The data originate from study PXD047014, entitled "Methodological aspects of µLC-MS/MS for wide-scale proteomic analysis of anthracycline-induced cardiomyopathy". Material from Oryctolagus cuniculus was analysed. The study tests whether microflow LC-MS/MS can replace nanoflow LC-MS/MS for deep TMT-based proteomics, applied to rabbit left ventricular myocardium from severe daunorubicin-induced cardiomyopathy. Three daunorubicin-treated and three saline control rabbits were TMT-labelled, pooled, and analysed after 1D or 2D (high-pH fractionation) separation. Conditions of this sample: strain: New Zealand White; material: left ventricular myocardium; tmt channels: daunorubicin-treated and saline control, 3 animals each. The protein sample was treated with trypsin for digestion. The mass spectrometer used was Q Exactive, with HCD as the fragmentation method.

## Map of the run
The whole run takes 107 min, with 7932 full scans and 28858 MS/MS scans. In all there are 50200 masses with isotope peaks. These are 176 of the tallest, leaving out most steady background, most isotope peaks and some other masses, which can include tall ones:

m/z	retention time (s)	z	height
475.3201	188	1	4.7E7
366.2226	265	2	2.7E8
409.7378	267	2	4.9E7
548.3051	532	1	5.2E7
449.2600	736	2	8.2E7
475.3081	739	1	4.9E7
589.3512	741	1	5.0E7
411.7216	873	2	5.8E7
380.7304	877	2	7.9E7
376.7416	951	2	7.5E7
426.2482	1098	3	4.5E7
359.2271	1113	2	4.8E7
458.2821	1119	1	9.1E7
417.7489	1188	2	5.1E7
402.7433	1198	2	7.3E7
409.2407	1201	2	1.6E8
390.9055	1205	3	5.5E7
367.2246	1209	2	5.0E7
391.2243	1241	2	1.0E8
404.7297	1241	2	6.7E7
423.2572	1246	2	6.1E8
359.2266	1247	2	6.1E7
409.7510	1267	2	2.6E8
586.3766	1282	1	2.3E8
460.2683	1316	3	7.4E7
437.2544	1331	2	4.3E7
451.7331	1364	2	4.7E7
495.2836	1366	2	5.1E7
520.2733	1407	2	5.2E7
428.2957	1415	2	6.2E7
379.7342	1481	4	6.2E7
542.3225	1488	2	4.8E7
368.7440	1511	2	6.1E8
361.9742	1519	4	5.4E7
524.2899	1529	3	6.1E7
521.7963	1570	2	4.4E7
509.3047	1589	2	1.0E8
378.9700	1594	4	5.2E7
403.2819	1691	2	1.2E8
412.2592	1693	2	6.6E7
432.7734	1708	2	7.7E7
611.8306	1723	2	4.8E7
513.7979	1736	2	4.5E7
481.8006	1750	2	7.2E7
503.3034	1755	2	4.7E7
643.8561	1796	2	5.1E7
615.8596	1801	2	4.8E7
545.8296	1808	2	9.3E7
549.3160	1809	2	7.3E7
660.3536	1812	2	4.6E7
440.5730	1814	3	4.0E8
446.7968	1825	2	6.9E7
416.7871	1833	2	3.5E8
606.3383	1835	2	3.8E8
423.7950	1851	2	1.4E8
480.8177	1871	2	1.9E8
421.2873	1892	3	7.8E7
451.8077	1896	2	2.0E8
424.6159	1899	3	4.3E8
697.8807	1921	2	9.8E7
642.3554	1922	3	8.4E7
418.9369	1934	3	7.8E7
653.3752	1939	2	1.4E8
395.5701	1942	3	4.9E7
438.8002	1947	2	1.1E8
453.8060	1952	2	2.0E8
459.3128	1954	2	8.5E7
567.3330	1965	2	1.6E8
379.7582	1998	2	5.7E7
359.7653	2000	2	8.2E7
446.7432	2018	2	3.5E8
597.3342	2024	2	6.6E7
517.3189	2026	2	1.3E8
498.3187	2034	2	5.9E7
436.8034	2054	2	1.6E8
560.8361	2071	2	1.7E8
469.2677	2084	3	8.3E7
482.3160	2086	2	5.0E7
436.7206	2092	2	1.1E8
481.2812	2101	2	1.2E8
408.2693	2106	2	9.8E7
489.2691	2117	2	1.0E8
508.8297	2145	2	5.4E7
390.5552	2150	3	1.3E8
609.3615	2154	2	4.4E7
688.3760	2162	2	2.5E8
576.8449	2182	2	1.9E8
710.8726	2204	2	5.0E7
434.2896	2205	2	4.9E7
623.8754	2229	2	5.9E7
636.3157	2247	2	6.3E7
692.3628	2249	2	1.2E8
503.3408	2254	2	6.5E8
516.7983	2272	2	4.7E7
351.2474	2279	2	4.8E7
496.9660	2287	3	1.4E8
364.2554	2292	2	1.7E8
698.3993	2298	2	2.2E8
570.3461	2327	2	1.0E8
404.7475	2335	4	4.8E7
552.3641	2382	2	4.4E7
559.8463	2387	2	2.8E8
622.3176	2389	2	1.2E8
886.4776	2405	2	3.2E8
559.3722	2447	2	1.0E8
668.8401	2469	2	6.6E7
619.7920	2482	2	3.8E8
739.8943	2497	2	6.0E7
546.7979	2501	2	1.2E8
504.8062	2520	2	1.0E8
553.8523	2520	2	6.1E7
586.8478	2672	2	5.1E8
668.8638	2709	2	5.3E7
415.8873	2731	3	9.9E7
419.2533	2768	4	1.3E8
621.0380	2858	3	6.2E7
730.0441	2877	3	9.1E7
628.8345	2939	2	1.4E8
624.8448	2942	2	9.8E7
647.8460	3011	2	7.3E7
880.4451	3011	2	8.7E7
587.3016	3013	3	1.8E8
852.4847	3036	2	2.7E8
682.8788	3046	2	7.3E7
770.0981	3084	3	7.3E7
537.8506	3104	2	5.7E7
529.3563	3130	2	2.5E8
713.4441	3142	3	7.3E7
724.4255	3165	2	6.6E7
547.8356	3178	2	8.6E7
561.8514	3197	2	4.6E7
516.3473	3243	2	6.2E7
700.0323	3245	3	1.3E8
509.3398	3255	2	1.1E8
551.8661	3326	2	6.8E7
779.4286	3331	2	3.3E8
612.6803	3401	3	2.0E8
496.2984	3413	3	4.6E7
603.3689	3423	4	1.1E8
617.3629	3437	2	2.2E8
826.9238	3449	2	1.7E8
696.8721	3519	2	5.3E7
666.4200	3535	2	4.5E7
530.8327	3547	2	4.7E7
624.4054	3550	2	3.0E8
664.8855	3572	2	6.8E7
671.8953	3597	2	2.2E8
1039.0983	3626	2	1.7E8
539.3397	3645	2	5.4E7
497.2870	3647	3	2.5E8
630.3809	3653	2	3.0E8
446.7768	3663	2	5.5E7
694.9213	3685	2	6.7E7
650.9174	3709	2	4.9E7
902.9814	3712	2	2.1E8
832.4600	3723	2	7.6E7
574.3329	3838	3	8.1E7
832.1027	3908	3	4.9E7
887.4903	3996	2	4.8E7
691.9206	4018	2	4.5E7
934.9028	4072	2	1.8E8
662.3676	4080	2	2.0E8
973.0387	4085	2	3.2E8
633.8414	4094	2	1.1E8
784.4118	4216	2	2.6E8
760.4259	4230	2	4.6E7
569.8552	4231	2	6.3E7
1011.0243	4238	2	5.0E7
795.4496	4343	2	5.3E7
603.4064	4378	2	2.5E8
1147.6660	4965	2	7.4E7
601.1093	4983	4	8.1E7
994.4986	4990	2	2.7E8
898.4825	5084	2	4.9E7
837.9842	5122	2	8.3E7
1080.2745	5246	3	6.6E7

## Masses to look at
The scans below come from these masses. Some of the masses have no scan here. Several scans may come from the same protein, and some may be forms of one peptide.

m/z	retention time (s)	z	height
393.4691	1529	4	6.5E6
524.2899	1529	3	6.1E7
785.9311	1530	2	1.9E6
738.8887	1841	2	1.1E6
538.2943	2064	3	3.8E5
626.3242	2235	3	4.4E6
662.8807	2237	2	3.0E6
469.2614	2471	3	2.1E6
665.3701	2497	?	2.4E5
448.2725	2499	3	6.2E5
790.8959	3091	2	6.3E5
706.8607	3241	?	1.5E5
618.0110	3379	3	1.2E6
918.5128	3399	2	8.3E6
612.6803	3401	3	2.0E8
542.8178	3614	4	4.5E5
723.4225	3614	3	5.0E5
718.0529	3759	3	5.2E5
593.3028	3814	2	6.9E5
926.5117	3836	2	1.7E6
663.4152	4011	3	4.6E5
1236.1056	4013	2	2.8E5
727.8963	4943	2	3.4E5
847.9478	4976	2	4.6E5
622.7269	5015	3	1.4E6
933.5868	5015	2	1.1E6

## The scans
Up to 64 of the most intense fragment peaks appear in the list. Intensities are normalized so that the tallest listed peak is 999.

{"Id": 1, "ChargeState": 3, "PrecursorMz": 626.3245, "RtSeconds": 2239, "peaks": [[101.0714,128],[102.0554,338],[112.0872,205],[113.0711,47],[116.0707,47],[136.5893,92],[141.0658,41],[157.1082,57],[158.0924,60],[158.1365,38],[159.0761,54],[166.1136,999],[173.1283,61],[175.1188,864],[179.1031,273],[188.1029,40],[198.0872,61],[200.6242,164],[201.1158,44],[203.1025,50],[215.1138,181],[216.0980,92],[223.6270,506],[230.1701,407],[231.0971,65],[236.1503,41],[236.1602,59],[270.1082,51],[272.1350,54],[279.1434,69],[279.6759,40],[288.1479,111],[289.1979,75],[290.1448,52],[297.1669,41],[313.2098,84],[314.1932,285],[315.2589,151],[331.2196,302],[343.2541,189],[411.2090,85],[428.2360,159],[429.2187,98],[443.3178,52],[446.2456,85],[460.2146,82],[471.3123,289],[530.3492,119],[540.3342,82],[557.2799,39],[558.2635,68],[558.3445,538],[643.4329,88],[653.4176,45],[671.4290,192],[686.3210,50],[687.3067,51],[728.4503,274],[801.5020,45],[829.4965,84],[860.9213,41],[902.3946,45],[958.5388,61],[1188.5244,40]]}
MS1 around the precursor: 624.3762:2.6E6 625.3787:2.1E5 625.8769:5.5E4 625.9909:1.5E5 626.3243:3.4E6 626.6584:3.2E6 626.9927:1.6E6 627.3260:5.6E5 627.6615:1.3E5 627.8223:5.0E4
Candidate: [TMT6plex]-LQSIGTENTEEN[Deamidated]RR
Confidence: confident, 99%
Source protein: Fructose-bisphosphate aldolase A (ALDOA, P00883)
Annotated peaks: imm. Q (101.0714), imm. E (102.0554), imm. R-NH3 (112.0872), GT-H2O internal (141.0658), y1-H2O (157.1082), y1-NH3 (158.0924), GT internal (159.0761), y2 2+ (166.1136), y1 (175.1188), QS-CO internal (188.1029), QS-H2O internal (198.0872), TE-CO internal (203.1025), y3-NH3 2+ (215.1138), QS internal (216.0980), y3 2+ (223.6270), cleaved tag (230.1701), TE internal (231.0971), N[Deamidated]R internal (272.1350), y4-H2O 2+ (279.1434), y4 2+ (288.1479), y2-H2O (313.2098), y2-NH3 (314.1932), a1 (315.2589), y2 (331.2196), b1 (343.2541), y3-H2O (428.2360), y3-NH3 (429.2187), a2 (443.3178), y3 (446.2456), y7 2+ (460.2146), b2 (471.3123), a3 (530.3492), b3-H2O (540.3342), y4-H2O (557.2799), y4-NH3 (558.2635), b3 (558.3445), a4 (643.4329), b4-H2O (653.4176), b4 (671.4290), y5-H2O (686.3210), y5-NH3 (687.3067), b5 (728.4503), a6 (801.5020), b6 (829.4965), y7-NH3 (902.3946), b7 (958.5388), y10-H2O (1188.5244)

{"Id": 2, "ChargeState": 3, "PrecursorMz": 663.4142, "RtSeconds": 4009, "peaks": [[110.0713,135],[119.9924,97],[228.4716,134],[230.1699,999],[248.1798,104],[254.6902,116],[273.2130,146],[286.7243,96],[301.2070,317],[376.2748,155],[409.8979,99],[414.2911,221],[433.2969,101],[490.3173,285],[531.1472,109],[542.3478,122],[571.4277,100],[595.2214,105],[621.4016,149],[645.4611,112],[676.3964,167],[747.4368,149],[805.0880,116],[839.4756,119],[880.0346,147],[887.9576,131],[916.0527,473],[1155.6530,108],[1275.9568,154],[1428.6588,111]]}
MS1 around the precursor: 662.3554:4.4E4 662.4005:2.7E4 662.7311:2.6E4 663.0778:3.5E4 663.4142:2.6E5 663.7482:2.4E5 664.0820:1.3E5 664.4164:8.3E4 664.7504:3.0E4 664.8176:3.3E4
Candidate: [TMT6plex]-ALQASALK[TMT6plex]AWGGK[TMT6plex]
Confidence: confident, 99%
Source protein: Fructose-bisphosphate aldolase A (ALDOA, P00883)
Annotated peaks: cleaved tag (230.1699), a1 (273.2130), b1 (301.2070), y1 (376.2748), b2 (414.2911), y2 (433.2969), y3 (490.3173), b3 (542.3478), b8 2+ (621.4016), y4 (676.3964), y5 (747.4368)

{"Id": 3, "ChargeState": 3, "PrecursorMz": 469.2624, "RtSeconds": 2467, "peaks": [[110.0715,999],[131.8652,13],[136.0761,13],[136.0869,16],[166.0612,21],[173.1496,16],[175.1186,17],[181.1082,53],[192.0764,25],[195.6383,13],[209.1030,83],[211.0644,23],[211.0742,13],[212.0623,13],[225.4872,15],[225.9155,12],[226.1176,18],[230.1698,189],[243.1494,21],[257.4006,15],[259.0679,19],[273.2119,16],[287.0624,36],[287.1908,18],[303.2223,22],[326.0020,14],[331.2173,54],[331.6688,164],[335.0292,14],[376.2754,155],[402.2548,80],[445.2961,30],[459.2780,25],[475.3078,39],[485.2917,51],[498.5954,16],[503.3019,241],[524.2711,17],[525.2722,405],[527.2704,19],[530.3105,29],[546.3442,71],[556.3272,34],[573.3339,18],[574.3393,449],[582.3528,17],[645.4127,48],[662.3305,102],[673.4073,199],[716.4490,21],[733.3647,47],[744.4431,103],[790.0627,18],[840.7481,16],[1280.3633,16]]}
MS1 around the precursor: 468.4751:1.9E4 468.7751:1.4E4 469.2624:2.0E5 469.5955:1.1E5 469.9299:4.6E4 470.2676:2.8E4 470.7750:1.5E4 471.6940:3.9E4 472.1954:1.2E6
Candidate: [TMT6plex]-TATAVAHC[Methylthio]K[TMT6plex]
Confidence: confident, 99%
Source protein: Small ribosomal subunit protein uS9 (RPS16, G1SGX4)
Annotated peaks: imm. H (110.0715), AH-CO internal (181.1082), AH internal (209.1030), cleaved tag (230.1698), HC[Methylthio]-CO internal (259.0679), HC[Methylthio] internal (287.0624), a1 (303.2223), b1 (331.2173), y3 2+ (331.6688), y1 (376.2754), b2 (402.2548), a3 (475.3078), b3-H2O (485.2917), b3 (503.3019), y2 (525.2722), a4 (546.3442), b4-H2O (556.3272), b4 (574.3393), a5 (645.4127), y3 (662.3305), b5 (673.4073), a6 (716.4490), y4 (733.3647), b6 (744.4431)

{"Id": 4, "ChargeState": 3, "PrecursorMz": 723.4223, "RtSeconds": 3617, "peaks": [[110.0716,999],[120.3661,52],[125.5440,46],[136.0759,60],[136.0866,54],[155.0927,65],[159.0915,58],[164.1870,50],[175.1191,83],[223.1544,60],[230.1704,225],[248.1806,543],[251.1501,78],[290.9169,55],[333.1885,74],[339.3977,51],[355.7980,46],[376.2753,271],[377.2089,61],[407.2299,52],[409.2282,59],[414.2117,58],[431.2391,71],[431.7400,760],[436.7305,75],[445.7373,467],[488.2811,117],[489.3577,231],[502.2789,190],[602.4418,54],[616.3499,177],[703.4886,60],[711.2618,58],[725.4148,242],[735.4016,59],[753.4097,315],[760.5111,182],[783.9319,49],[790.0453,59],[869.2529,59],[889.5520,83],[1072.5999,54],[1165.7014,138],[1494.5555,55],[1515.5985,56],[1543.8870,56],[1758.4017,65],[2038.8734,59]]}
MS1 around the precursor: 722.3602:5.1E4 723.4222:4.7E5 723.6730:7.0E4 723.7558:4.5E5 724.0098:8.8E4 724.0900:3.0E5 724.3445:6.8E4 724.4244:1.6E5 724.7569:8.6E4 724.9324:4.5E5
Candidate: [TMT6plex]-ALSDHHIYLEGTLLK[TMT6plex]
Confidence: confident, 99%
Source protein: Fructose-bisphosphate aldolase A (ALDOA, P00883)
Annotated peaks: imm. H (110.0716), imm. Y (136.0759), HI-CO internal (223.1544), cleaved tag (230.1704), HI internal (251.1501), y1 (376.2753), b5 2+ (377.2089), HIY internal (414.2117), b6-H2O 2+ (436.7305), b6 2+ (445.7373), y2 (489.3577), b7 2+ (502.2789), y3 (602.4418), b4 (616.3499), y4 (703.4886), a5 (725.4148), b5-H2O (735.4016), b5 (753.4097), y5 (760.5111), y6 (889.5520), y8 (1165.7014)

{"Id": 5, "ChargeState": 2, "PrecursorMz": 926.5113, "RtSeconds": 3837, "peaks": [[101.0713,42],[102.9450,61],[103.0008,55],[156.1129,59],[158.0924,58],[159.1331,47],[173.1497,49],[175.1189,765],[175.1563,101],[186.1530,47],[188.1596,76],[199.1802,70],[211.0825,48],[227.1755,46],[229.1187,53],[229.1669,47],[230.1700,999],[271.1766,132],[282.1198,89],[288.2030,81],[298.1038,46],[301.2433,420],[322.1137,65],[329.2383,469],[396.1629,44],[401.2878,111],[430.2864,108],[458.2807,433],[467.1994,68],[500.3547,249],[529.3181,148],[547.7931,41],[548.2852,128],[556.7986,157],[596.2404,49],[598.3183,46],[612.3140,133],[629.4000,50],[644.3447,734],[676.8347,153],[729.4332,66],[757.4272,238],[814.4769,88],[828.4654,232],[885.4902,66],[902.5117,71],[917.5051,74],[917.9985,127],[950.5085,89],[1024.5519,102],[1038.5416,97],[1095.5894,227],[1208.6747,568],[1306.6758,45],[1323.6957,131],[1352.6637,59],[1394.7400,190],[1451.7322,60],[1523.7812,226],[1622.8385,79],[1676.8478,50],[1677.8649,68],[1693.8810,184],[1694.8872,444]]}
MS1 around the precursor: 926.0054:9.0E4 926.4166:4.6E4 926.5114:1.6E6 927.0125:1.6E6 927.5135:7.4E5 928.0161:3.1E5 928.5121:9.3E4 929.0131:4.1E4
Candidate: [TMT6plex]-VEADLAGH[Oxidation]GQEVLIR
Confidence: likely, 75%
Runners-up: [TMT6plex]-VEADIAGH[Oxidation]GQEVLIR (unlikely, 15%)
These differ only by I and L, which have the same mass.
Source protein: Myoglobin (MB, P02170)
Annotated peaks for the first candidate: imm. Q (101.0713), y1-NH3 (158.0924), y1 (175.1189), LI-CO internal (199.1802), GH[Oxidation] internal (211.0825), LI internal (227.1755), DL internal (229.1187), cleaved tag (230.1700), y2-NH3 (271.1766), AGH[Oxidation] internal (282.1198), y2 (288.2030), a1 (301.2433), b1 (329.2383), GH[Oxidation]GQ internal (396.1629), y3 (401.2878), a2 (430.2864), b2 (458.2807), y4 (500.3547), b3 (529.3181), b9 2+ (548.2852), b10 2+ (612.3140), y5 (629.4000), b4 (644.3447), b11 2+ (676.8347), a5 (729.4332), b5 (757.4272), y7 (814.4769), b6 (828.4654), b7 (885.4902), p-H2O 2+ (917.5051), p-NH3 2+ (917.9985), y8-NH3 (950.5085), y9 (1024.5519), b8 (1038.5416), y10 (1095.5894), y11 (1208.6747), y12-NH3 (1306.6758), y12 (1323.6957), b11 (1352.6637), y13 (1394.7400), b12 (1451.7322), y14 (1523.7812)

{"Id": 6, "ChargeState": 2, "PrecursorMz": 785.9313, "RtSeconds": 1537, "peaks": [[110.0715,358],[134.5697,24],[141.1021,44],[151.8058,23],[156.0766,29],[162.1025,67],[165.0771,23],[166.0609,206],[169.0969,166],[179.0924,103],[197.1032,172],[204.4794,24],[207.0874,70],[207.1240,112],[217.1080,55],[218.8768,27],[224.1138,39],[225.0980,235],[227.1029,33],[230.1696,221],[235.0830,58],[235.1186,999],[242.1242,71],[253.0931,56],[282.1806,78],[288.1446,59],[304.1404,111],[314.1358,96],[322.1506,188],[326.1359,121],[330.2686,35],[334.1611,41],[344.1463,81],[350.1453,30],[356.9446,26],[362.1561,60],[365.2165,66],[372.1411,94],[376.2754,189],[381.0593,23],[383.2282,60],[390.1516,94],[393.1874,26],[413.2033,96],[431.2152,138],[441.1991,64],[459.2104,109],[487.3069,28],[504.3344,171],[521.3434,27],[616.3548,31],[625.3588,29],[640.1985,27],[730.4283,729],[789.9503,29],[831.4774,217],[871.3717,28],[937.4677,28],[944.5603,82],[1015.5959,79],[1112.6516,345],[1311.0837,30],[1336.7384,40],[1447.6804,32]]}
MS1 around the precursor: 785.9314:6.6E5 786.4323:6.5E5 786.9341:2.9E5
Candidate: PHSHPALTPEQK[TMT6plex]
Confidence: confident, 99%
Source protein: Fructose-bisphosphate aldolase A (ALDOA, P00883)
Annotated peaks: imm. H (110.0715), PA-CO internal (141.1021), PA internal (169.0969), HS-CO internal (197.1032), HS-H2O internal (207.0874), a2 (207.1240), b2-H2O (217.1080), HS internal (225.0980), PE internal (227.1029), cleaved tag (230.1696), b2 (235.1186), PAL internal (282.1806), b3-H2O (304.1404), b3 (322.1506), HSH-H2O internal (344.1463), HSH internal (362.1561), y1 (376.2754), PALT internal (383.2282), SHPA internal (393.1874), a4 (431.2152), b4-H2O (441.1991), b4 (459.2104), y2-NH3 (487.3069), y2 (504.3344), y3-NH3 (616.3548), y9 2+ (625.3588), y4 (730.4283), y5 (831.4774), y6 (944.5603), y7 (1015.5959), y8 (1112.6516), y10 (1336.7384)

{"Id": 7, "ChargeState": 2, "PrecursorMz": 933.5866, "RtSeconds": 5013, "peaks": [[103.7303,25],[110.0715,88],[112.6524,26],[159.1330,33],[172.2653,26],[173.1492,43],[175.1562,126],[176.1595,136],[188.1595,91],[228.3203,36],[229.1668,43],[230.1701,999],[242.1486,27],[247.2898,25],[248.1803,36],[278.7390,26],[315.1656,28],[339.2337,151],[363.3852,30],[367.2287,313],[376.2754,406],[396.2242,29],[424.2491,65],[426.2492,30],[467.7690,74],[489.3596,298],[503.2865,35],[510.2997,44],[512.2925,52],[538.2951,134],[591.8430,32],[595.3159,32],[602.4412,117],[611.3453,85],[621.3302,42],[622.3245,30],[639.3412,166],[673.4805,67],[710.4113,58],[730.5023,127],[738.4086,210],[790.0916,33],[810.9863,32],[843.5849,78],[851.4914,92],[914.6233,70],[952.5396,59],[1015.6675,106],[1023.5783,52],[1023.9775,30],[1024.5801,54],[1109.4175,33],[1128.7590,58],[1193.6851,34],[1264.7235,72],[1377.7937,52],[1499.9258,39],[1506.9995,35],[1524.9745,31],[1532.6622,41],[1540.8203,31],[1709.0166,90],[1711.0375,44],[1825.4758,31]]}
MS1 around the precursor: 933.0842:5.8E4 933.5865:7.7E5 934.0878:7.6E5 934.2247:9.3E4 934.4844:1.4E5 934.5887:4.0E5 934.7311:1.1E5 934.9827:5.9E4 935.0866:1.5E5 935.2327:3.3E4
Candidate: [TMT6plex]-HGNTVLTALGAILK[TMT6plex]
Confidence: confident, 99%
Source protein: Myoglobin (MB, P02170)
Annotated peaks: imm. H (110.0715), cleaved tag (230.1701), ALG internal (242.1486), NTV internal (315.1656), a1 (339.2337), b1 (367.2287), y1 (376.2754), b2 (424.2491), b7-H2O 2+ (467.7690), y2 (489.3596), b8-H2O 2+ (503.2865), a3 (510.2997), b8 2+ (512.2925), b3 (538.2951), y3 (602.4412), a4 (611.3453), b4-H2O (621.3302), b4 (639.3412), y4 (673.4805), a5 (710.4113), y5 (730.5023), b5 (738.4086), y6 (843.5849), b6 (851.4914), y7 (914.6233), b7 (952.5396), y8 (1015.6675), b8 (1023.5783), b8 iso1 (1024.5801), y9 (1128.7590), b10 (1193.6851), b11 (1264.7235), b12 (1377.7937), y13 (1499.9258)

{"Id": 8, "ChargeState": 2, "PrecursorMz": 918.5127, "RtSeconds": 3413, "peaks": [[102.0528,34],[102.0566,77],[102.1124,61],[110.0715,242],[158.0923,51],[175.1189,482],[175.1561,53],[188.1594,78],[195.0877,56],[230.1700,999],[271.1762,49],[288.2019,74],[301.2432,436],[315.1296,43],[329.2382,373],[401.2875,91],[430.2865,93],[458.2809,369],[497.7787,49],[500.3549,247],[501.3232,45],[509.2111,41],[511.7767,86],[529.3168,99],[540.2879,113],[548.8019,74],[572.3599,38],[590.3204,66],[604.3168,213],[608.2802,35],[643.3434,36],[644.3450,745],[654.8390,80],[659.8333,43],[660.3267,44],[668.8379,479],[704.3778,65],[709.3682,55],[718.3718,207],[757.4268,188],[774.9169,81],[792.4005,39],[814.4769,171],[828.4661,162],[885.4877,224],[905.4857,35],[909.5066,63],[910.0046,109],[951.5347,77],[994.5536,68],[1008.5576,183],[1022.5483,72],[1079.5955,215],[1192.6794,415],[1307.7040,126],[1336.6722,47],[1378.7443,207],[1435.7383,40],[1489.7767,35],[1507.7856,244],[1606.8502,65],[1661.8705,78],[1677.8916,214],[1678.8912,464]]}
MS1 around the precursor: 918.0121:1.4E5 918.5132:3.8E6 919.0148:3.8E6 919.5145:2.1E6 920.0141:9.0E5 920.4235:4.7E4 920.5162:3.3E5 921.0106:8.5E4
Candidate: [TMT6plex]-VEADLAGHGQEVLIR
Confidence: probable, 90%
Runners-up: [TMT6plex]-VEADIAGHGQEVLIR (unlikely, 5%)
These differ only by I and L, which have the same mass.
Source protein: Myoglobin (MB, P02170)
Annotated peaks for the first candidate: imm. H (110.0715), y1-NH3 (158.0923), y1 (175.1189), GH internal (195.0877), cleaved tag (230.1700), y2-NH3 (271.1762), y2 (288.2019), a1 (301.2432), GQE internal (315.1296), b1 (329.2382), y3 (401.2875), a2 (430.2865), b2 (458.2809), y4 (500.3549), a3 (501.3232), b8 2+ (511.7767), b3 (529.3168), b9 2+ (540.2879), b10 2+ (604.3168), b4 (644.3450), b11-H2O 2+ (659.8333), b11-NH3 2+ (660.3267), b11 2+ (668.8379), b12-H2O 2+ (709.3682), b12 2+ (718.3718), b5 (757.4268), b13 2+ (774.9169), y7 (814.4769), b6 (828.4661), b7 (885.4877), p-H2O 2+ (909.5066), p-NH3 2+ (910.0046), y8 (951.5347), a8 (994.5536), y9 (1008.5576), b8 (1022.5483), y10 (1079.5955), y11 (1192.6794), y12 (1307.7040), b11 (1336.6722), y13 (1378.7443), b12 (1435.7383), y14-H2O (1489.7767), y14 (1507.7856)

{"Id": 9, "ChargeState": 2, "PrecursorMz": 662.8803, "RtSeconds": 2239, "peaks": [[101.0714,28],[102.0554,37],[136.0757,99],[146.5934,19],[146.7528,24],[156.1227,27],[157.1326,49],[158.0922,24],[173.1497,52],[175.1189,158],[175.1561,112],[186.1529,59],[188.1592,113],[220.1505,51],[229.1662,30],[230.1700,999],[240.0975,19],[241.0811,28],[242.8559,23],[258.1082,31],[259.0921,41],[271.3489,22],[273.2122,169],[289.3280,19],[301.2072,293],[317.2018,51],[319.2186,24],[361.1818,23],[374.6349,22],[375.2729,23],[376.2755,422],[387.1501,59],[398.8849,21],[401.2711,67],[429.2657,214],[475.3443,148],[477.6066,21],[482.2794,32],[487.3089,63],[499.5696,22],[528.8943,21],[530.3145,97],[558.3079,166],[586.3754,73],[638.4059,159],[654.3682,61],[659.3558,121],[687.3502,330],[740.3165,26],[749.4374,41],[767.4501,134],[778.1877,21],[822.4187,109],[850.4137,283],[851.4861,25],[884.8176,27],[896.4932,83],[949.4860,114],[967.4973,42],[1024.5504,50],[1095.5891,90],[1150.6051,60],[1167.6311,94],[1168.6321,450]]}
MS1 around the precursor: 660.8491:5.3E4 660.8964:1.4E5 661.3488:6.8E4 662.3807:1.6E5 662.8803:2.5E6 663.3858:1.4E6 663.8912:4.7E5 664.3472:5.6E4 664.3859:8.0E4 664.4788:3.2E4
Candidate: [TMT6plex]-AQEEYVK[TMT6plex]
Confidence: confident, 99%
Source protein: Fructose-bisphosphate aldolase A (ALDOA, P00883)
Annotated peaks: imm. Q (101.0714), imm. E (102.0554), imm. Y (136.0757), cleaved tag (230.1700), QE-H2O internal (240.0975), EE-H2O internal (241.0811), QE internal (258.1082), EE internal (259.0921), a1 (273.2122), b1 (301.2072), y1 (376.2755), QEE internal (387.1501), a2 (401.2711), b2 (429.2657), y2 (475.3443), a3 (530.3145), b3 (558.3079), y3 (638.4059), p-NH3 2+ (654.3682), a4 (659.3558), b4 (687.3502), y4-H2O (749.4374), y4 (767.4501), a5 (822.4187), b5 (850.4137), y5 (896.4932), b6 (949.4860), y6 (1024.5504)

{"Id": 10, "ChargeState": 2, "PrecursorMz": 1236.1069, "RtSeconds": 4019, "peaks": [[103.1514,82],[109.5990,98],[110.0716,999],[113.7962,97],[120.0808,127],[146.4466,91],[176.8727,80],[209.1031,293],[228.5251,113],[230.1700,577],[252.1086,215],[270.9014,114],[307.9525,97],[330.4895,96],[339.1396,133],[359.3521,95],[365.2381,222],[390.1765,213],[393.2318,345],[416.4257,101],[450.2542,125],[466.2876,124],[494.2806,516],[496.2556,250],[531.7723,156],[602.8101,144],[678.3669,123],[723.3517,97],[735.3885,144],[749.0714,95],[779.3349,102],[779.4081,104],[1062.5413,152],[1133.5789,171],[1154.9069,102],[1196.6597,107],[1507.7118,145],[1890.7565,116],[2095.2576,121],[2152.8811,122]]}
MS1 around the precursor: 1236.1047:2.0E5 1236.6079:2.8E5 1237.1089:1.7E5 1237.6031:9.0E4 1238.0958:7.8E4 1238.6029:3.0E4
Candidate: [TMT6plex]-YTPSGQAGAAASESLFISNHAY
Confidence: probable, 90%
Source protein: Fructose-bisphosphate aldolase A (ALDOA, P00883)
Annotated peaks: imm. H (110.0716), imm. F (120.0808), HA internal (209.1031), cleaved tag (230.1700), NH internal (252.1086), SNH internal (339.1396), a1 (365.2381), y3 (390.1765), b1 (393.2318), a2 (466.2876), b2 (494.2806), b4 (678.3669), b5 (735.3885), b9 (1062.5413), b10 (1133.5789), b14 (1507.7118)

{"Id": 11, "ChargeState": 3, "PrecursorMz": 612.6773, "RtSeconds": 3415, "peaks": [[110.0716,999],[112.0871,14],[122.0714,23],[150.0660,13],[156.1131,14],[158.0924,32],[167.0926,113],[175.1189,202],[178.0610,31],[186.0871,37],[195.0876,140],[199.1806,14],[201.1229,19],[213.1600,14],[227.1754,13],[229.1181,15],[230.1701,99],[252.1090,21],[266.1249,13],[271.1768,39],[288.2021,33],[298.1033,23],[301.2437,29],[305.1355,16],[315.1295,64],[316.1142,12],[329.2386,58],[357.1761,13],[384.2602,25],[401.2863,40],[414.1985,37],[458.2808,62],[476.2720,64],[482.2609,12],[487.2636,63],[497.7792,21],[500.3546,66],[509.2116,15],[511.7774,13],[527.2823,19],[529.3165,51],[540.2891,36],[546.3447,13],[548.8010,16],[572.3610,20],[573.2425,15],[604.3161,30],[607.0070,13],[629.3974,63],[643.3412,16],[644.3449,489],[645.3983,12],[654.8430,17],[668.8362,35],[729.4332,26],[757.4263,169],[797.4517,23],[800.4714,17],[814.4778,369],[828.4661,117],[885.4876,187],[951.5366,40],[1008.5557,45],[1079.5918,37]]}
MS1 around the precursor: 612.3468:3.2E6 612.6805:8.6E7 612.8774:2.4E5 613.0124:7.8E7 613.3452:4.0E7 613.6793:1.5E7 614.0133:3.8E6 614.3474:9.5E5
Same neutral mass as scan 8, in a different charge state and at about the same time. The peaks in common include that scan's y1, y2, y3, y4, y7, y8, y9 and y10.
Candidate: [TMT6plex]-VEADLAGHGQEVLIR
Confidence: probable, 90%
Runners-up: [TMT6plex]-VEADIAGHGQEVLIR (unlikely, 5%)
These differ only by I and L, which have the same mass.
Source protein: Myoglobin (MB, P02170)
Annotated peaks for the first candidate: imm. H (110.0716), imm. R-NH3 (112.0871), y1-NH3 (158.0924), GH-CO internal (167.0926), y1 (175.1189), GQ internal (186.0871), GH internal (195.0876), LI-CO internal (199.1806), DL-CO internal (201.1229), VL internal (213.1600), LI internal (227.1754), DL internal (229.1181), cleaved tag (230.1701), GHG internal (252.1090), AGH internal (266.1249), y2-NH3 (271.1768), y2 (288.2021), EAD-H2O internal (298.1033), a1 (301.2437), GQE internal (315.1295), EAD internal (316.1142), b1 (329.2386), QEV internal (357.1761), y3-NH3 (384.2602), y3 (401.2863), GQEV internal (414.1985), b2 (458.2808), y8 2+ (476.2720), y4 (500.3546), b8 2+ (511.7774), b3 (529.3165), b9 2+ (540.2891), b10 2+ (604.3161), p-NH3 3+ (607.0070), y5 (629.3974), b4 (644.3449), b11 2+ (668.8362), a5 (729.4332), b5 (757.4263), y7-NH3 (797.4517), a6 (800.4714), y7 (814.4778), b6 (828.4661), b7 (885.4876), y8 (951.5366), y9 (1008.5557), y10 (1079.5918)

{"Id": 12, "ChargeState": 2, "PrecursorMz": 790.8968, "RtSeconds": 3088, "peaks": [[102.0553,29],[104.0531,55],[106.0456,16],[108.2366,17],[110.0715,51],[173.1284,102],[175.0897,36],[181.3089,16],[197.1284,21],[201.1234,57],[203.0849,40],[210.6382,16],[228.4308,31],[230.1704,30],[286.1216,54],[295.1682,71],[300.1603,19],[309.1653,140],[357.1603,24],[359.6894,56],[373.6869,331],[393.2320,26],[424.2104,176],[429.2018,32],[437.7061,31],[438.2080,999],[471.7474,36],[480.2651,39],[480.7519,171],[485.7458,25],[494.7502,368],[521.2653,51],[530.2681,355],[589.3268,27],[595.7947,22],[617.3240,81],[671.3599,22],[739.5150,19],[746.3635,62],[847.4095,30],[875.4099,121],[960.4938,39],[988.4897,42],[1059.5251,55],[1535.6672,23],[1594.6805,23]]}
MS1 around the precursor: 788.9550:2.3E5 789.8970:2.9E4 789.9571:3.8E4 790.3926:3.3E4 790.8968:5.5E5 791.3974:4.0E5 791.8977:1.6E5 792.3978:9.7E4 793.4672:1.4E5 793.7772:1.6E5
Candidate: [TMT6plex]-YSHEEIAMATVT
Confidence: confident, 99%
Source protein: Fructose-bisphosphate aldolase A (ALDOA, P00883)
Annotated peaks: y1-H2O (102.0553), imm. M (104.0531), imm. H (110.0715), y2-H2O (201.1234), cleaved tag (230.1704), b1 (393.2320), b2 (480.2651), b6-H2O 2+ (485.7458), b6 2+ (494.7502), b7-H2O 2+ (521.2653), b7 2+ (530.2681), a3 (589.3268), b8 2+ (595.7947), b3 (617.3240), b4 (746.3635), a5 (847.4095), b5 (875.4099), a6 (960.4938), b6 (988.4897), b7 (1059.5251)

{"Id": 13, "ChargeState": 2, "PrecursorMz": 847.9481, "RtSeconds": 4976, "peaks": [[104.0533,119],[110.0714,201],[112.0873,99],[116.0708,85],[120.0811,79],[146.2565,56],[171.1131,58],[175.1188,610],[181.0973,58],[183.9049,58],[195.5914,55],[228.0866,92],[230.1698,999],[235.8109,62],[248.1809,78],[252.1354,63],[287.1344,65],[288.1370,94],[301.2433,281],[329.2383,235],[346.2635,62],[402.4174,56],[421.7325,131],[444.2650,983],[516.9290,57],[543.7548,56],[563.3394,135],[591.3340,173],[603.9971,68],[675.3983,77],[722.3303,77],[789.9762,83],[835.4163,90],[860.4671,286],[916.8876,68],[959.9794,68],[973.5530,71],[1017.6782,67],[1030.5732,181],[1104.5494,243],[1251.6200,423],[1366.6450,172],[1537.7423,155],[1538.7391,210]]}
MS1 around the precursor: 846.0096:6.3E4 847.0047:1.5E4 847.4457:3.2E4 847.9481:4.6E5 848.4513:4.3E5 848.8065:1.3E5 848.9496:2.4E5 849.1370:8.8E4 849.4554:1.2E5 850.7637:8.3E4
Candidate: [TMT6plex]-VDFPTAIGMVMER
Confidence: confident, 99%
Source protein: Actin-like protein 6A (ACTL6A, G1TEN1)
Annotated peaks: imm. M (104.0533), imm. R-NH3 (112.0873), imm. F (120.0811), IG internal (171.1131), y1 (175.1188), cleaved tag (230.1698), y2-NH3 (287.1344), GMV internal (288.1370), a1 (301.2433), b1 (329.2383), b2 (444.2650), a3 (563.3394), b3 (591.3340), y6 (722.3303), y7 (835.4163), b6 (860.4671), b7 (973.5530), b8 (1030.5732), y10 (1104.5494), y11 (1251.6200), y12 (1366.6450)

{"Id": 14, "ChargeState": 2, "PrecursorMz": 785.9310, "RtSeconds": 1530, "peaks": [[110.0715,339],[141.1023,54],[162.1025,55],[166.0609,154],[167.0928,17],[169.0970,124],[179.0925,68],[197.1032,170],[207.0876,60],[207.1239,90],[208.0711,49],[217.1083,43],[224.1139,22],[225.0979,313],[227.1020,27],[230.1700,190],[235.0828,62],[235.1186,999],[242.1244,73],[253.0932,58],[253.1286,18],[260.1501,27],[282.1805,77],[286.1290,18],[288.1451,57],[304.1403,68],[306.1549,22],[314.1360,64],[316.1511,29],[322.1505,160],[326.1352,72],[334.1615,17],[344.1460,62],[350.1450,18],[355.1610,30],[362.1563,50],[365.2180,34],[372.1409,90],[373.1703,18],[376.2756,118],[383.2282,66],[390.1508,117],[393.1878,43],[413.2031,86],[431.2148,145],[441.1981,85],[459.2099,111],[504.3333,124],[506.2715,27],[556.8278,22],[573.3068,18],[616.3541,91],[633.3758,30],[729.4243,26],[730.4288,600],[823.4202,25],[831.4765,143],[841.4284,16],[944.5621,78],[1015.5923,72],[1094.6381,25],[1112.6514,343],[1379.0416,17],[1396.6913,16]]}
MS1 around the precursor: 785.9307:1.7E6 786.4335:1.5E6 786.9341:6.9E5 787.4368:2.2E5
Same precursor as scan 6 and at about the same time. Recurring here: that scan's b4, y1, y2, y4, y5, y6, y7 and y8.
Candidate: PHSHPALTPEQK[TMT6plex]
Confidence: confident, 99%
Source protein: Fructose-bisphosphate aldolase A (ALDOA, P00883)
Annotated peaks: imm. H (110.0715), PA-CO internal (141.1023), PA internal (169.0970), HS-CO internal (197.1032), HS-H2O internal (207.0876), a2 (207.1239), b2-H2O (217.1083), HS internal (225.0979), PE internal (227.1020), cleaved tag (230.1700), b2 (235.1186), PAL internal (282.1805), b3-H2O (304.1403), HPA internal (306.1549), b3 (322.1505), HSH-H2O internal (344.1460), PEQ internal (355.1610), HSH internal (362.1563), y1 (376.2756), PALT internal (383.2282), SHPA internal (393.1878), a4 (431.2148), b4-H2O (441.1981), b4 (459.2099), y2 (504.3333), y8 2+ (556.8278), y3-NH3 (616.3541), y3 (633.3758), y4 (730.4288), b8-H2O (823.4202), y5 (831.4765), b8 (841.4284), y6 (944.5621), y7 (1015.5923), y8-H2O (1094.6381), y8 (1112.6514)

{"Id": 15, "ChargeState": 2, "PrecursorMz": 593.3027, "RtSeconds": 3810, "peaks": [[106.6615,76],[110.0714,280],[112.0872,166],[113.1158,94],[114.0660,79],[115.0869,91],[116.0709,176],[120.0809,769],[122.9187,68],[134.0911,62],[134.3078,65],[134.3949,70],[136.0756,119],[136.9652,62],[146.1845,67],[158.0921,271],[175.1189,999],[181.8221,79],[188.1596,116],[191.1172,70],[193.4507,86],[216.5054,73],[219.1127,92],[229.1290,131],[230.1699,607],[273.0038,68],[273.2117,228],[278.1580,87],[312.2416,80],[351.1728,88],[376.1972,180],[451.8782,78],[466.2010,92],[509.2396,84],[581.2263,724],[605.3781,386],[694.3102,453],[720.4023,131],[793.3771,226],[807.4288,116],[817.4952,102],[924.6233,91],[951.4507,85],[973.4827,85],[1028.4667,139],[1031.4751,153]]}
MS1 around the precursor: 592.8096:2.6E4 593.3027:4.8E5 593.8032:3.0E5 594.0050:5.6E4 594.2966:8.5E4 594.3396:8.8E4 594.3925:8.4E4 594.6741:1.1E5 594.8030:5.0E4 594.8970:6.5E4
Candidate: [TMT6plex]-C[Methylthio]SDIVFAR
Confidence: confident, 99%
Source protein: Programmed cell death 6-interacting protein (G1TEG8)
Annotated peaks: imm. R-NH3 (112.0872), imm. F (120.0809), y1-NH3 (158.0921), y1 (175.1189), FA-CO internal (191.1172), FA internal (219.1127), y2-NH3 (229.1290), cleaved tag (230.1699), a1 (351.1728), y3-NH3 (376.1972), b2 (466.2010), b3 (581.2263), y5 (605.3781), b4 (694.3102), y6 (720.4023), b5 (793.3771), y7 (807.4288)

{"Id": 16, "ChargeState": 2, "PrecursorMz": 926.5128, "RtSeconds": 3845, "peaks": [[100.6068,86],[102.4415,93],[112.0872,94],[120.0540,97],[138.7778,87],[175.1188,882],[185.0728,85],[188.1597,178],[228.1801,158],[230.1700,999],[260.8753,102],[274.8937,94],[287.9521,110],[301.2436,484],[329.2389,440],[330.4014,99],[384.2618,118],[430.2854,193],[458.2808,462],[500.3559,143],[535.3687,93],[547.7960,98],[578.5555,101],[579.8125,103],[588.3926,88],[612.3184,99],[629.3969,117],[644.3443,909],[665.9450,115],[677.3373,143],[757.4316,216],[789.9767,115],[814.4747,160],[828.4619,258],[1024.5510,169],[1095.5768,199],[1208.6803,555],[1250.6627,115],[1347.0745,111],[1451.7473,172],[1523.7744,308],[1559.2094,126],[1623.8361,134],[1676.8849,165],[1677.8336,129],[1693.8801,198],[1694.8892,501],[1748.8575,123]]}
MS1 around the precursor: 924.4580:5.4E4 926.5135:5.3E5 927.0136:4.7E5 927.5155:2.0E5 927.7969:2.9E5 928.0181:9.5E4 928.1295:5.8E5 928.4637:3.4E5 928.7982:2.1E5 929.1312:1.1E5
Relative to scan 8, this peptide measures about 16.00 Da heavier. The peaks in common include scan 8's b1, b2, b4, b5, b6, y1, y4 and y7. Shifted by that mass, divided by the ion's charge: that scan's b10 2+ to 612.3184, b12 to 1451.7473, y9 to 1024.5510, y11 to 1208.6803, y14 to 1523.7744.
Candidate: [TMT6plex]-VEADLAGH[Oxidation]GQEVLIR
Confidence: possible, 60%
Runners-up: [TMT6plex]-VEADIAGH[Oxidation]GQEVLIR (unlikely, 10%)
These differ only by I and L, which have the same mass.
Source protein: Myoglobin (MB, P02170), if the peptide is right
Annotated peaks for the first candidate: imm. R-NH3 (112.0872), y1 (175.1188), cleaved tag (230.1700), a1 (301.2436), b1 (329.2389), y3-NH3 (384.2618), a2 (430.2854), b2 (458.2808), y4 (500.3559), b10 2+ (612.3184), y5 (629.3969), b4 (644.3443), b5 (757.4316), y7 (814.4747), b6 (828.4619), y9 (1024.5510), b9 (1095.5768), y11 (1208.6803), b12 (1451.7473), y14 (1523.7744)

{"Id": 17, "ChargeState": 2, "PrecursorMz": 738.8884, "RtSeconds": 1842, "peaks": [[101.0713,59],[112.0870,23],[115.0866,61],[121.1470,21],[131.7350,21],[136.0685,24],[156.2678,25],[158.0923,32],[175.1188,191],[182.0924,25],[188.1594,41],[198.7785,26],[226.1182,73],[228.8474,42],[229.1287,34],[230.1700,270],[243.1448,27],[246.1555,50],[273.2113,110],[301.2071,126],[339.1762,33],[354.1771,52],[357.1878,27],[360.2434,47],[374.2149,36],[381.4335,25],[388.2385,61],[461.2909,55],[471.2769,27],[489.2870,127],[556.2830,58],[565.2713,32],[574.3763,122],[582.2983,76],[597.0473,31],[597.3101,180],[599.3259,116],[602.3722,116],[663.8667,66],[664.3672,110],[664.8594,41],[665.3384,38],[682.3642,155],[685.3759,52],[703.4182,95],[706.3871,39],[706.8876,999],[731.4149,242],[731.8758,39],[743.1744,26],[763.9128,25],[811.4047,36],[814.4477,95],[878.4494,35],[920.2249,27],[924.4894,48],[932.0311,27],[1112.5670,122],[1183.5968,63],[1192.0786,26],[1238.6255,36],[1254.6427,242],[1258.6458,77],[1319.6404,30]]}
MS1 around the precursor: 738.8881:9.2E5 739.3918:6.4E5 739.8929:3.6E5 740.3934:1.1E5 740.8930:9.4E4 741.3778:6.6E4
Candidate: [TMT6plex]-ASTIEM[Oxidation]PQQAR
Confidence: confident, 99%
Source protein: Phospholamban (PLN, P61015)
Annotated peaks: imm. Q (101.0713), imm. R-NH3 (112.0870), y1-NH3 (158.0923), y1 (175.1188), y2-NH3 (229.1287), cleaved tag (230.1700), y2 (246.1555), a1 (273.2113), b1 (301.2071), PQQ internal (354.1771), y3-NH3 (357.1878), a2 (360.2434), y3 (374.2149), b2 (388.2385), a3 (461.2909), b3-H2O (471.2769), b3 (489.2870), a4 (574.3763), y5-NH3 (582.2983), y5 (599.3259), b4 (602.3722), y6-CH4SO (682.3642), a5 (703.4182), p-CH4SO 2+ (706.8876), b5 (731.4149), y7-CH4SO (811.4047), b6-CH4SO (814.4477), b6 (878.4494), y8-CH4SO (924.4894), y10-CH4SO (1112.5670)

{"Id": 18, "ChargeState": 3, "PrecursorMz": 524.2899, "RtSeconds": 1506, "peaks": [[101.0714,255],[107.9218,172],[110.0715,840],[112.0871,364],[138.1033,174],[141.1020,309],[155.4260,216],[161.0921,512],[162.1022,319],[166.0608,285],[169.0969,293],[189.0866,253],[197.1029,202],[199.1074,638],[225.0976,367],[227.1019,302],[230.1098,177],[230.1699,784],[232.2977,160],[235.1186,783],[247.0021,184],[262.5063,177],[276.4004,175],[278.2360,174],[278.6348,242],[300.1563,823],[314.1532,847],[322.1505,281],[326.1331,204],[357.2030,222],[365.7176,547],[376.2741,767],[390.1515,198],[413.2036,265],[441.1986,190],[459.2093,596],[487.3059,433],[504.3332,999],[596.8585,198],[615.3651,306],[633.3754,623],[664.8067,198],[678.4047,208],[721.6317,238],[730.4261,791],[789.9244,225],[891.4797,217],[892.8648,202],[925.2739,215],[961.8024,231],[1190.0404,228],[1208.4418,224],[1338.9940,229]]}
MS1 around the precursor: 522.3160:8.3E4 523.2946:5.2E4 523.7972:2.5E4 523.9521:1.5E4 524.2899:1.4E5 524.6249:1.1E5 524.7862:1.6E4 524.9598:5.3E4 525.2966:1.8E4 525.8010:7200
Same neutral mass as scan 6, at another charge. Shared peaks include scan 6's b2, b3, b4, y1, y2 and y4.
Candidate: PHSHPALTPEQK[TMT6plex]
Confidence: confident, 99%
Source protein: Fructose-bisphosphate aldolase A (ALDOA, P00883)
Annotated peaks: imm. Q (101.0714), imm. H (110.0715), PA-CO internal (141.1020), PA internal (169.0969), HS-CO internal (197.1029), TP internal (199.1074), HS internal (225.0976), PE internal (227.1019), b4 2+ (230.1098), cleaved tag (230.1699), b2 (235.1186), b5 2+ (278.6348), b6 2+ (314.1532), b3 (322.1505), y4-NH3 2+ (357.2030), y4 2+ (365.7176), y1 (376.2741), b4-H2O (441.1986), b4 (459.2093), y2-NH3 (487.3059), y2 (504.3332), y3-H2O (615.3651), y3 (633.3754), y4 (730.4261)

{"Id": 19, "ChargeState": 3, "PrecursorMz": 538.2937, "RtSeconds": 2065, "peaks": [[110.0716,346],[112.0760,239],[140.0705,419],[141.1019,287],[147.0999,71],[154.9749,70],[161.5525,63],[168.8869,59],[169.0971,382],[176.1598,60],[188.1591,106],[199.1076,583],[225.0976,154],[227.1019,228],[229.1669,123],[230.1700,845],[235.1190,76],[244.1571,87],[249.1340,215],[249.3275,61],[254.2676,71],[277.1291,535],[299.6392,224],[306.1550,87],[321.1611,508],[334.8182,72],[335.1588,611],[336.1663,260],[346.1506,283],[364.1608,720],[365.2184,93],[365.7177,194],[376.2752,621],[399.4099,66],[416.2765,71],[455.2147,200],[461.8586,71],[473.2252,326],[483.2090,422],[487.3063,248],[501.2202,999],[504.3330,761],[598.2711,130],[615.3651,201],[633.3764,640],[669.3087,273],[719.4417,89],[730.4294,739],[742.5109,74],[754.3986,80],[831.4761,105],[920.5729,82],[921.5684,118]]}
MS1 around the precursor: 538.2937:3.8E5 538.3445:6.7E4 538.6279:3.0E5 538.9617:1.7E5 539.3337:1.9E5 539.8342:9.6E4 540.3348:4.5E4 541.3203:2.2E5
Compared with scan 6, the neutral mass is about 42.01 Da heavier. Shared peaks include scan 6's y1, y2, y4 and y5. Shifted by that mass: that scan's b2 to 277.1291, b3 to 364.1608, b4 to 501.2202.
Candidate: [Acetyl]-PHSHPALTPEQK[TMT6plex]
Confidence: confident, 99%
Source protein: Fructose-bisphosphate aldolase A (ALDOA, P00883)
Annotated peaks: imm. H (110.0716), a1 (112.0760), b1 (140.0705), PA-CO internal (141.1019), PA internal (169.0971), TP internal (199.1076), HS internal (225.0976), PE internal (227.1019), cleaved tag (230.1700), HP internal (235.1190), y2-NH3 2+ (244.1571), a2 (249.1340), b2 (277.1291), b5 2+ (299.6392), HPA internal (306.1550), b6 2+ (335.1588), a3 (336.1663), b3-H2O (346.1506), b3 (364.1608), y4 2+ (365.7177), y1 (376.2752), a4 (473.2252), b4-H2O (483.2090), y2-NH3 (487.3063), b4 (501.2202), y2 (504.3330), b5 (598.2711), y3-H2O (615.3651), y3 (633.3764), b6 (669.3087), y4 (730.4294), y5 (831.4761)

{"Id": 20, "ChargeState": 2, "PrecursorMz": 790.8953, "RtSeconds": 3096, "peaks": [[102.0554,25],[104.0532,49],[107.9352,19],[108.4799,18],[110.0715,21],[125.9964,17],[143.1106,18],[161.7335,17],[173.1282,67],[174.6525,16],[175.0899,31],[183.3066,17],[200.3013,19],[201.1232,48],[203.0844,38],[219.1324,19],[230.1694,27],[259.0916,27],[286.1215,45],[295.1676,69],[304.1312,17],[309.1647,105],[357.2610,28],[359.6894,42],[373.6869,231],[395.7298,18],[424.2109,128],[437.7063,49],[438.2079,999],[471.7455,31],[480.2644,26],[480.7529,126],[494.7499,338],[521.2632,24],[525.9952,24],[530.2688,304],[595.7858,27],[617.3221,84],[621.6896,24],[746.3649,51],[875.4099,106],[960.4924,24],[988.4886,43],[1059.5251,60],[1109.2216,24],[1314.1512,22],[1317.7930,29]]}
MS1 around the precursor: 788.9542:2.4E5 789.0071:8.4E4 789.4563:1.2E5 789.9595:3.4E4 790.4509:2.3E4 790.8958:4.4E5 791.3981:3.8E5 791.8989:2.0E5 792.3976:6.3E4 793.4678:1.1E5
The same precursor as scan 12 and at about the same time. The peaks in common include that scan's b3, b4, b5, b6, b6 2+, b7, b7 2+ and b8 2+.
Candidate: [TMT6plex]-YSHEEIAMATVT
Confidence: confident, 99%
Source protein: Fructose-bisphosphate aldolase A (ALDOA, P00883)
Annotated peaks: y1-H2O (102.0554), imm. M (104.0532), imm. H (110.0715), y2-H2O (201.1232), y2 (219.1324), cleaved tag (230.1694), MAT-H2O internal (286.1215), MAT internal (304.1312), b2 (480.2644), b6 2+ (494.7499), b7-H2O 2+ (521.2632), b7 2+ (530.2688), b8 2+ (595.7858), b3 (617.3221), b4 (746.3649), b5 (875.4099), a6 (960.4924), b6 (988.4886), b7 (1059.5251)

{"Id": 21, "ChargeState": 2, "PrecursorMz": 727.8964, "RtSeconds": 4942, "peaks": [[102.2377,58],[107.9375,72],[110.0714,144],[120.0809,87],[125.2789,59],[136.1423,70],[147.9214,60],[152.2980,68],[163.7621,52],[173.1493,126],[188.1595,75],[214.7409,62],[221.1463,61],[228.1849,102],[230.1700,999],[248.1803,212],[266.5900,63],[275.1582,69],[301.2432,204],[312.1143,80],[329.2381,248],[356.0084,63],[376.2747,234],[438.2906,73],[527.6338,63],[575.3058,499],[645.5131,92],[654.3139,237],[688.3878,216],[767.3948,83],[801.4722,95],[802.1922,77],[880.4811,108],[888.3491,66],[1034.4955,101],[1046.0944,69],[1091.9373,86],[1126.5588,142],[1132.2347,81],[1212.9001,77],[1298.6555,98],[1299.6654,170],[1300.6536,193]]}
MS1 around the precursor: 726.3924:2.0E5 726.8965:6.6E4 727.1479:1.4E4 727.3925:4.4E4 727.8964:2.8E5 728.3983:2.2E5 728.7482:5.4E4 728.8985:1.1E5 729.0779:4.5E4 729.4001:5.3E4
Candidate: [TMT6plex]-VMDLIC[Methylthio]EK[TMT6plex]
Confidence: confident, 99%
Source protein: Ankyrin repeat and MYND domain-containing protein 2 (ANKMY2, G1TBK0)
Annotated peaks: cleaved tag (230.1700), a1 (301.2432), b1 (329.2381), y1 (376.2747), b3 (575.3058), y3 (654.3139), b4 (688.3878), y4 (767.3948), b5 (801.4722), y5 (880.4811)

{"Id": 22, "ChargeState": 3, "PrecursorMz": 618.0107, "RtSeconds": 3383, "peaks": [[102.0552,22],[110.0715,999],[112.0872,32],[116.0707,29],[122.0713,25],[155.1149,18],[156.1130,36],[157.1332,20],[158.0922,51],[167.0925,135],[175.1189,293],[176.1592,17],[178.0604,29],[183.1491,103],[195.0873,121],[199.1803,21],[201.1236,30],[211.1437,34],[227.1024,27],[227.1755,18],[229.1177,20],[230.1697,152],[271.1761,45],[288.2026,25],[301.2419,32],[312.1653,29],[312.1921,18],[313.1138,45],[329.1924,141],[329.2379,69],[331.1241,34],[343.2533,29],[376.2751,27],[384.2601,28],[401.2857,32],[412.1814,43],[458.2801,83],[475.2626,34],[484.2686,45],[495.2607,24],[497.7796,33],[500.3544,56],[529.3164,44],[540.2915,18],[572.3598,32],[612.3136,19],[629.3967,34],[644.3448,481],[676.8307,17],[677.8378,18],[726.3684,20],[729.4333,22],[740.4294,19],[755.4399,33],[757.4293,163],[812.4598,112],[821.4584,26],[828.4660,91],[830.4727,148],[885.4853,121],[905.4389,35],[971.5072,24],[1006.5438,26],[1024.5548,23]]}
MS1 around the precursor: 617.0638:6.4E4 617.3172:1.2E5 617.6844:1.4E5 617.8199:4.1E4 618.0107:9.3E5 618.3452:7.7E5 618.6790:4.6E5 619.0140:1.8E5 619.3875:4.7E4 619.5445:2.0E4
Candidate: unknown

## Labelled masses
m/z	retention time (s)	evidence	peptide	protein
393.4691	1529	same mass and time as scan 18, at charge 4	PHSHPALTPEQK[TMT6plex]	ALDOA
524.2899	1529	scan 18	PHSHPALTPEQK[TMT6plex]	ALDOA
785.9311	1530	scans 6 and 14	PHSHPALTPEQK[TMT6plex]	ALDOA
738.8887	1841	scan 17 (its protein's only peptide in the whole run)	[TMT6plex]-ASTIEM[Oxidation]PQQAR	PLN (rests on one peptide)
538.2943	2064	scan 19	[Acetyl]-PHSHPALTPEQK[TMT6plex]	ALDOA
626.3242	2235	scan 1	[TMT6plex]-LQSIGTENTEEN[Deamidated]RR	ALDOA
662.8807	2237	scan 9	[TMT6plex]-AQEEYVK[TMT6plex]	ALDOA
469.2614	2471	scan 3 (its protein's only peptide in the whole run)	[TMT6plex]-TATAVAHC[Methylthio]K[TMT6plex]	RPS16 (rests on one peptide)
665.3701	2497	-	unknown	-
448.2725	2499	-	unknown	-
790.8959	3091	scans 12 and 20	[TMT6plex]-YSHEEIAMATVT	ALDOA
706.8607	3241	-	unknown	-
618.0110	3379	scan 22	unknown	-
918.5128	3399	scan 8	[TMT6plex]-VEADLAGHGQEVLIR	MB
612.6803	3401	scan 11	[TMT6plex]-VEADLAGHGQEVLIR	MB
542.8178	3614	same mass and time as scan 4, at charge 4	[TMT6plex]-ALSDHHIYLEGTLLK[TMT6plex]	ALDOA
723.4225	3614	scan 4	[TMT6plex]-ALSDHHIYLEGTLLK[TMT6plex]	ALDOA
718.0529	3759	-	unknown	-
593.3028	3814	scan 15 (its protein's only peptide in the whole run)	[TMT6plex]-C[Methylthio]SDIVFAR	Programmed cell death 6-interacting protein (G1TEG8) (rests on one peptide)
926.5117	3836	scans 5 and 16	[TMT6plex]-VEADLAGH[Oxidation]GQEVLIR (I or L uncertain)	MB
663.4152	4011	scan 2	[TMT6plex]-ALQASALK[TMT6plex]AWGGK[TMT6plex]	ALDOA
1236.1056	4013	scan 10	[TMT6plex]-YTPSGQAGAAASESLFISNHAY	ALDOA
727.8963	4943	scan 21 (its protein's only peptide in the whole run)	[TMT6plex]-VMDLIC[Methylthio]EK[TMT6plex]	ANKMY2 (rests on one peptide)
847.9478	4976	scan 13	[TMT6plex]-VDFPTAIGMVMER	ACTL6A
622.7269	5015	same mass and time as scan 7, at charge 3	[TMT6plex]-HGNTVLTALGAILK[TMT6plex]	MB
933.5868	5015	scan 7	[TMT6plex]-HGNTVLTALGAILK[TMT6plex]	MB

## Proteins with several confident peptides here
- Scans 1, 2, 4, 6, 9, 10, 12, 14, 18, 19 and 20: 7 peptides of Fructose-bisphosphate aldolase A (ALDOA, P00883). These scans cover residues 2-13, 44-57, 216-230, 244-255, 305-317, 324-330 and 343-364 of its 364 residues.
- Scans 5, 7, 8 and 11: 2 peptides of Myoglobin (MB, P02170). These scans cover residues 18-32 and 65-78 of its 154 residues. Scan 16 may belong here too.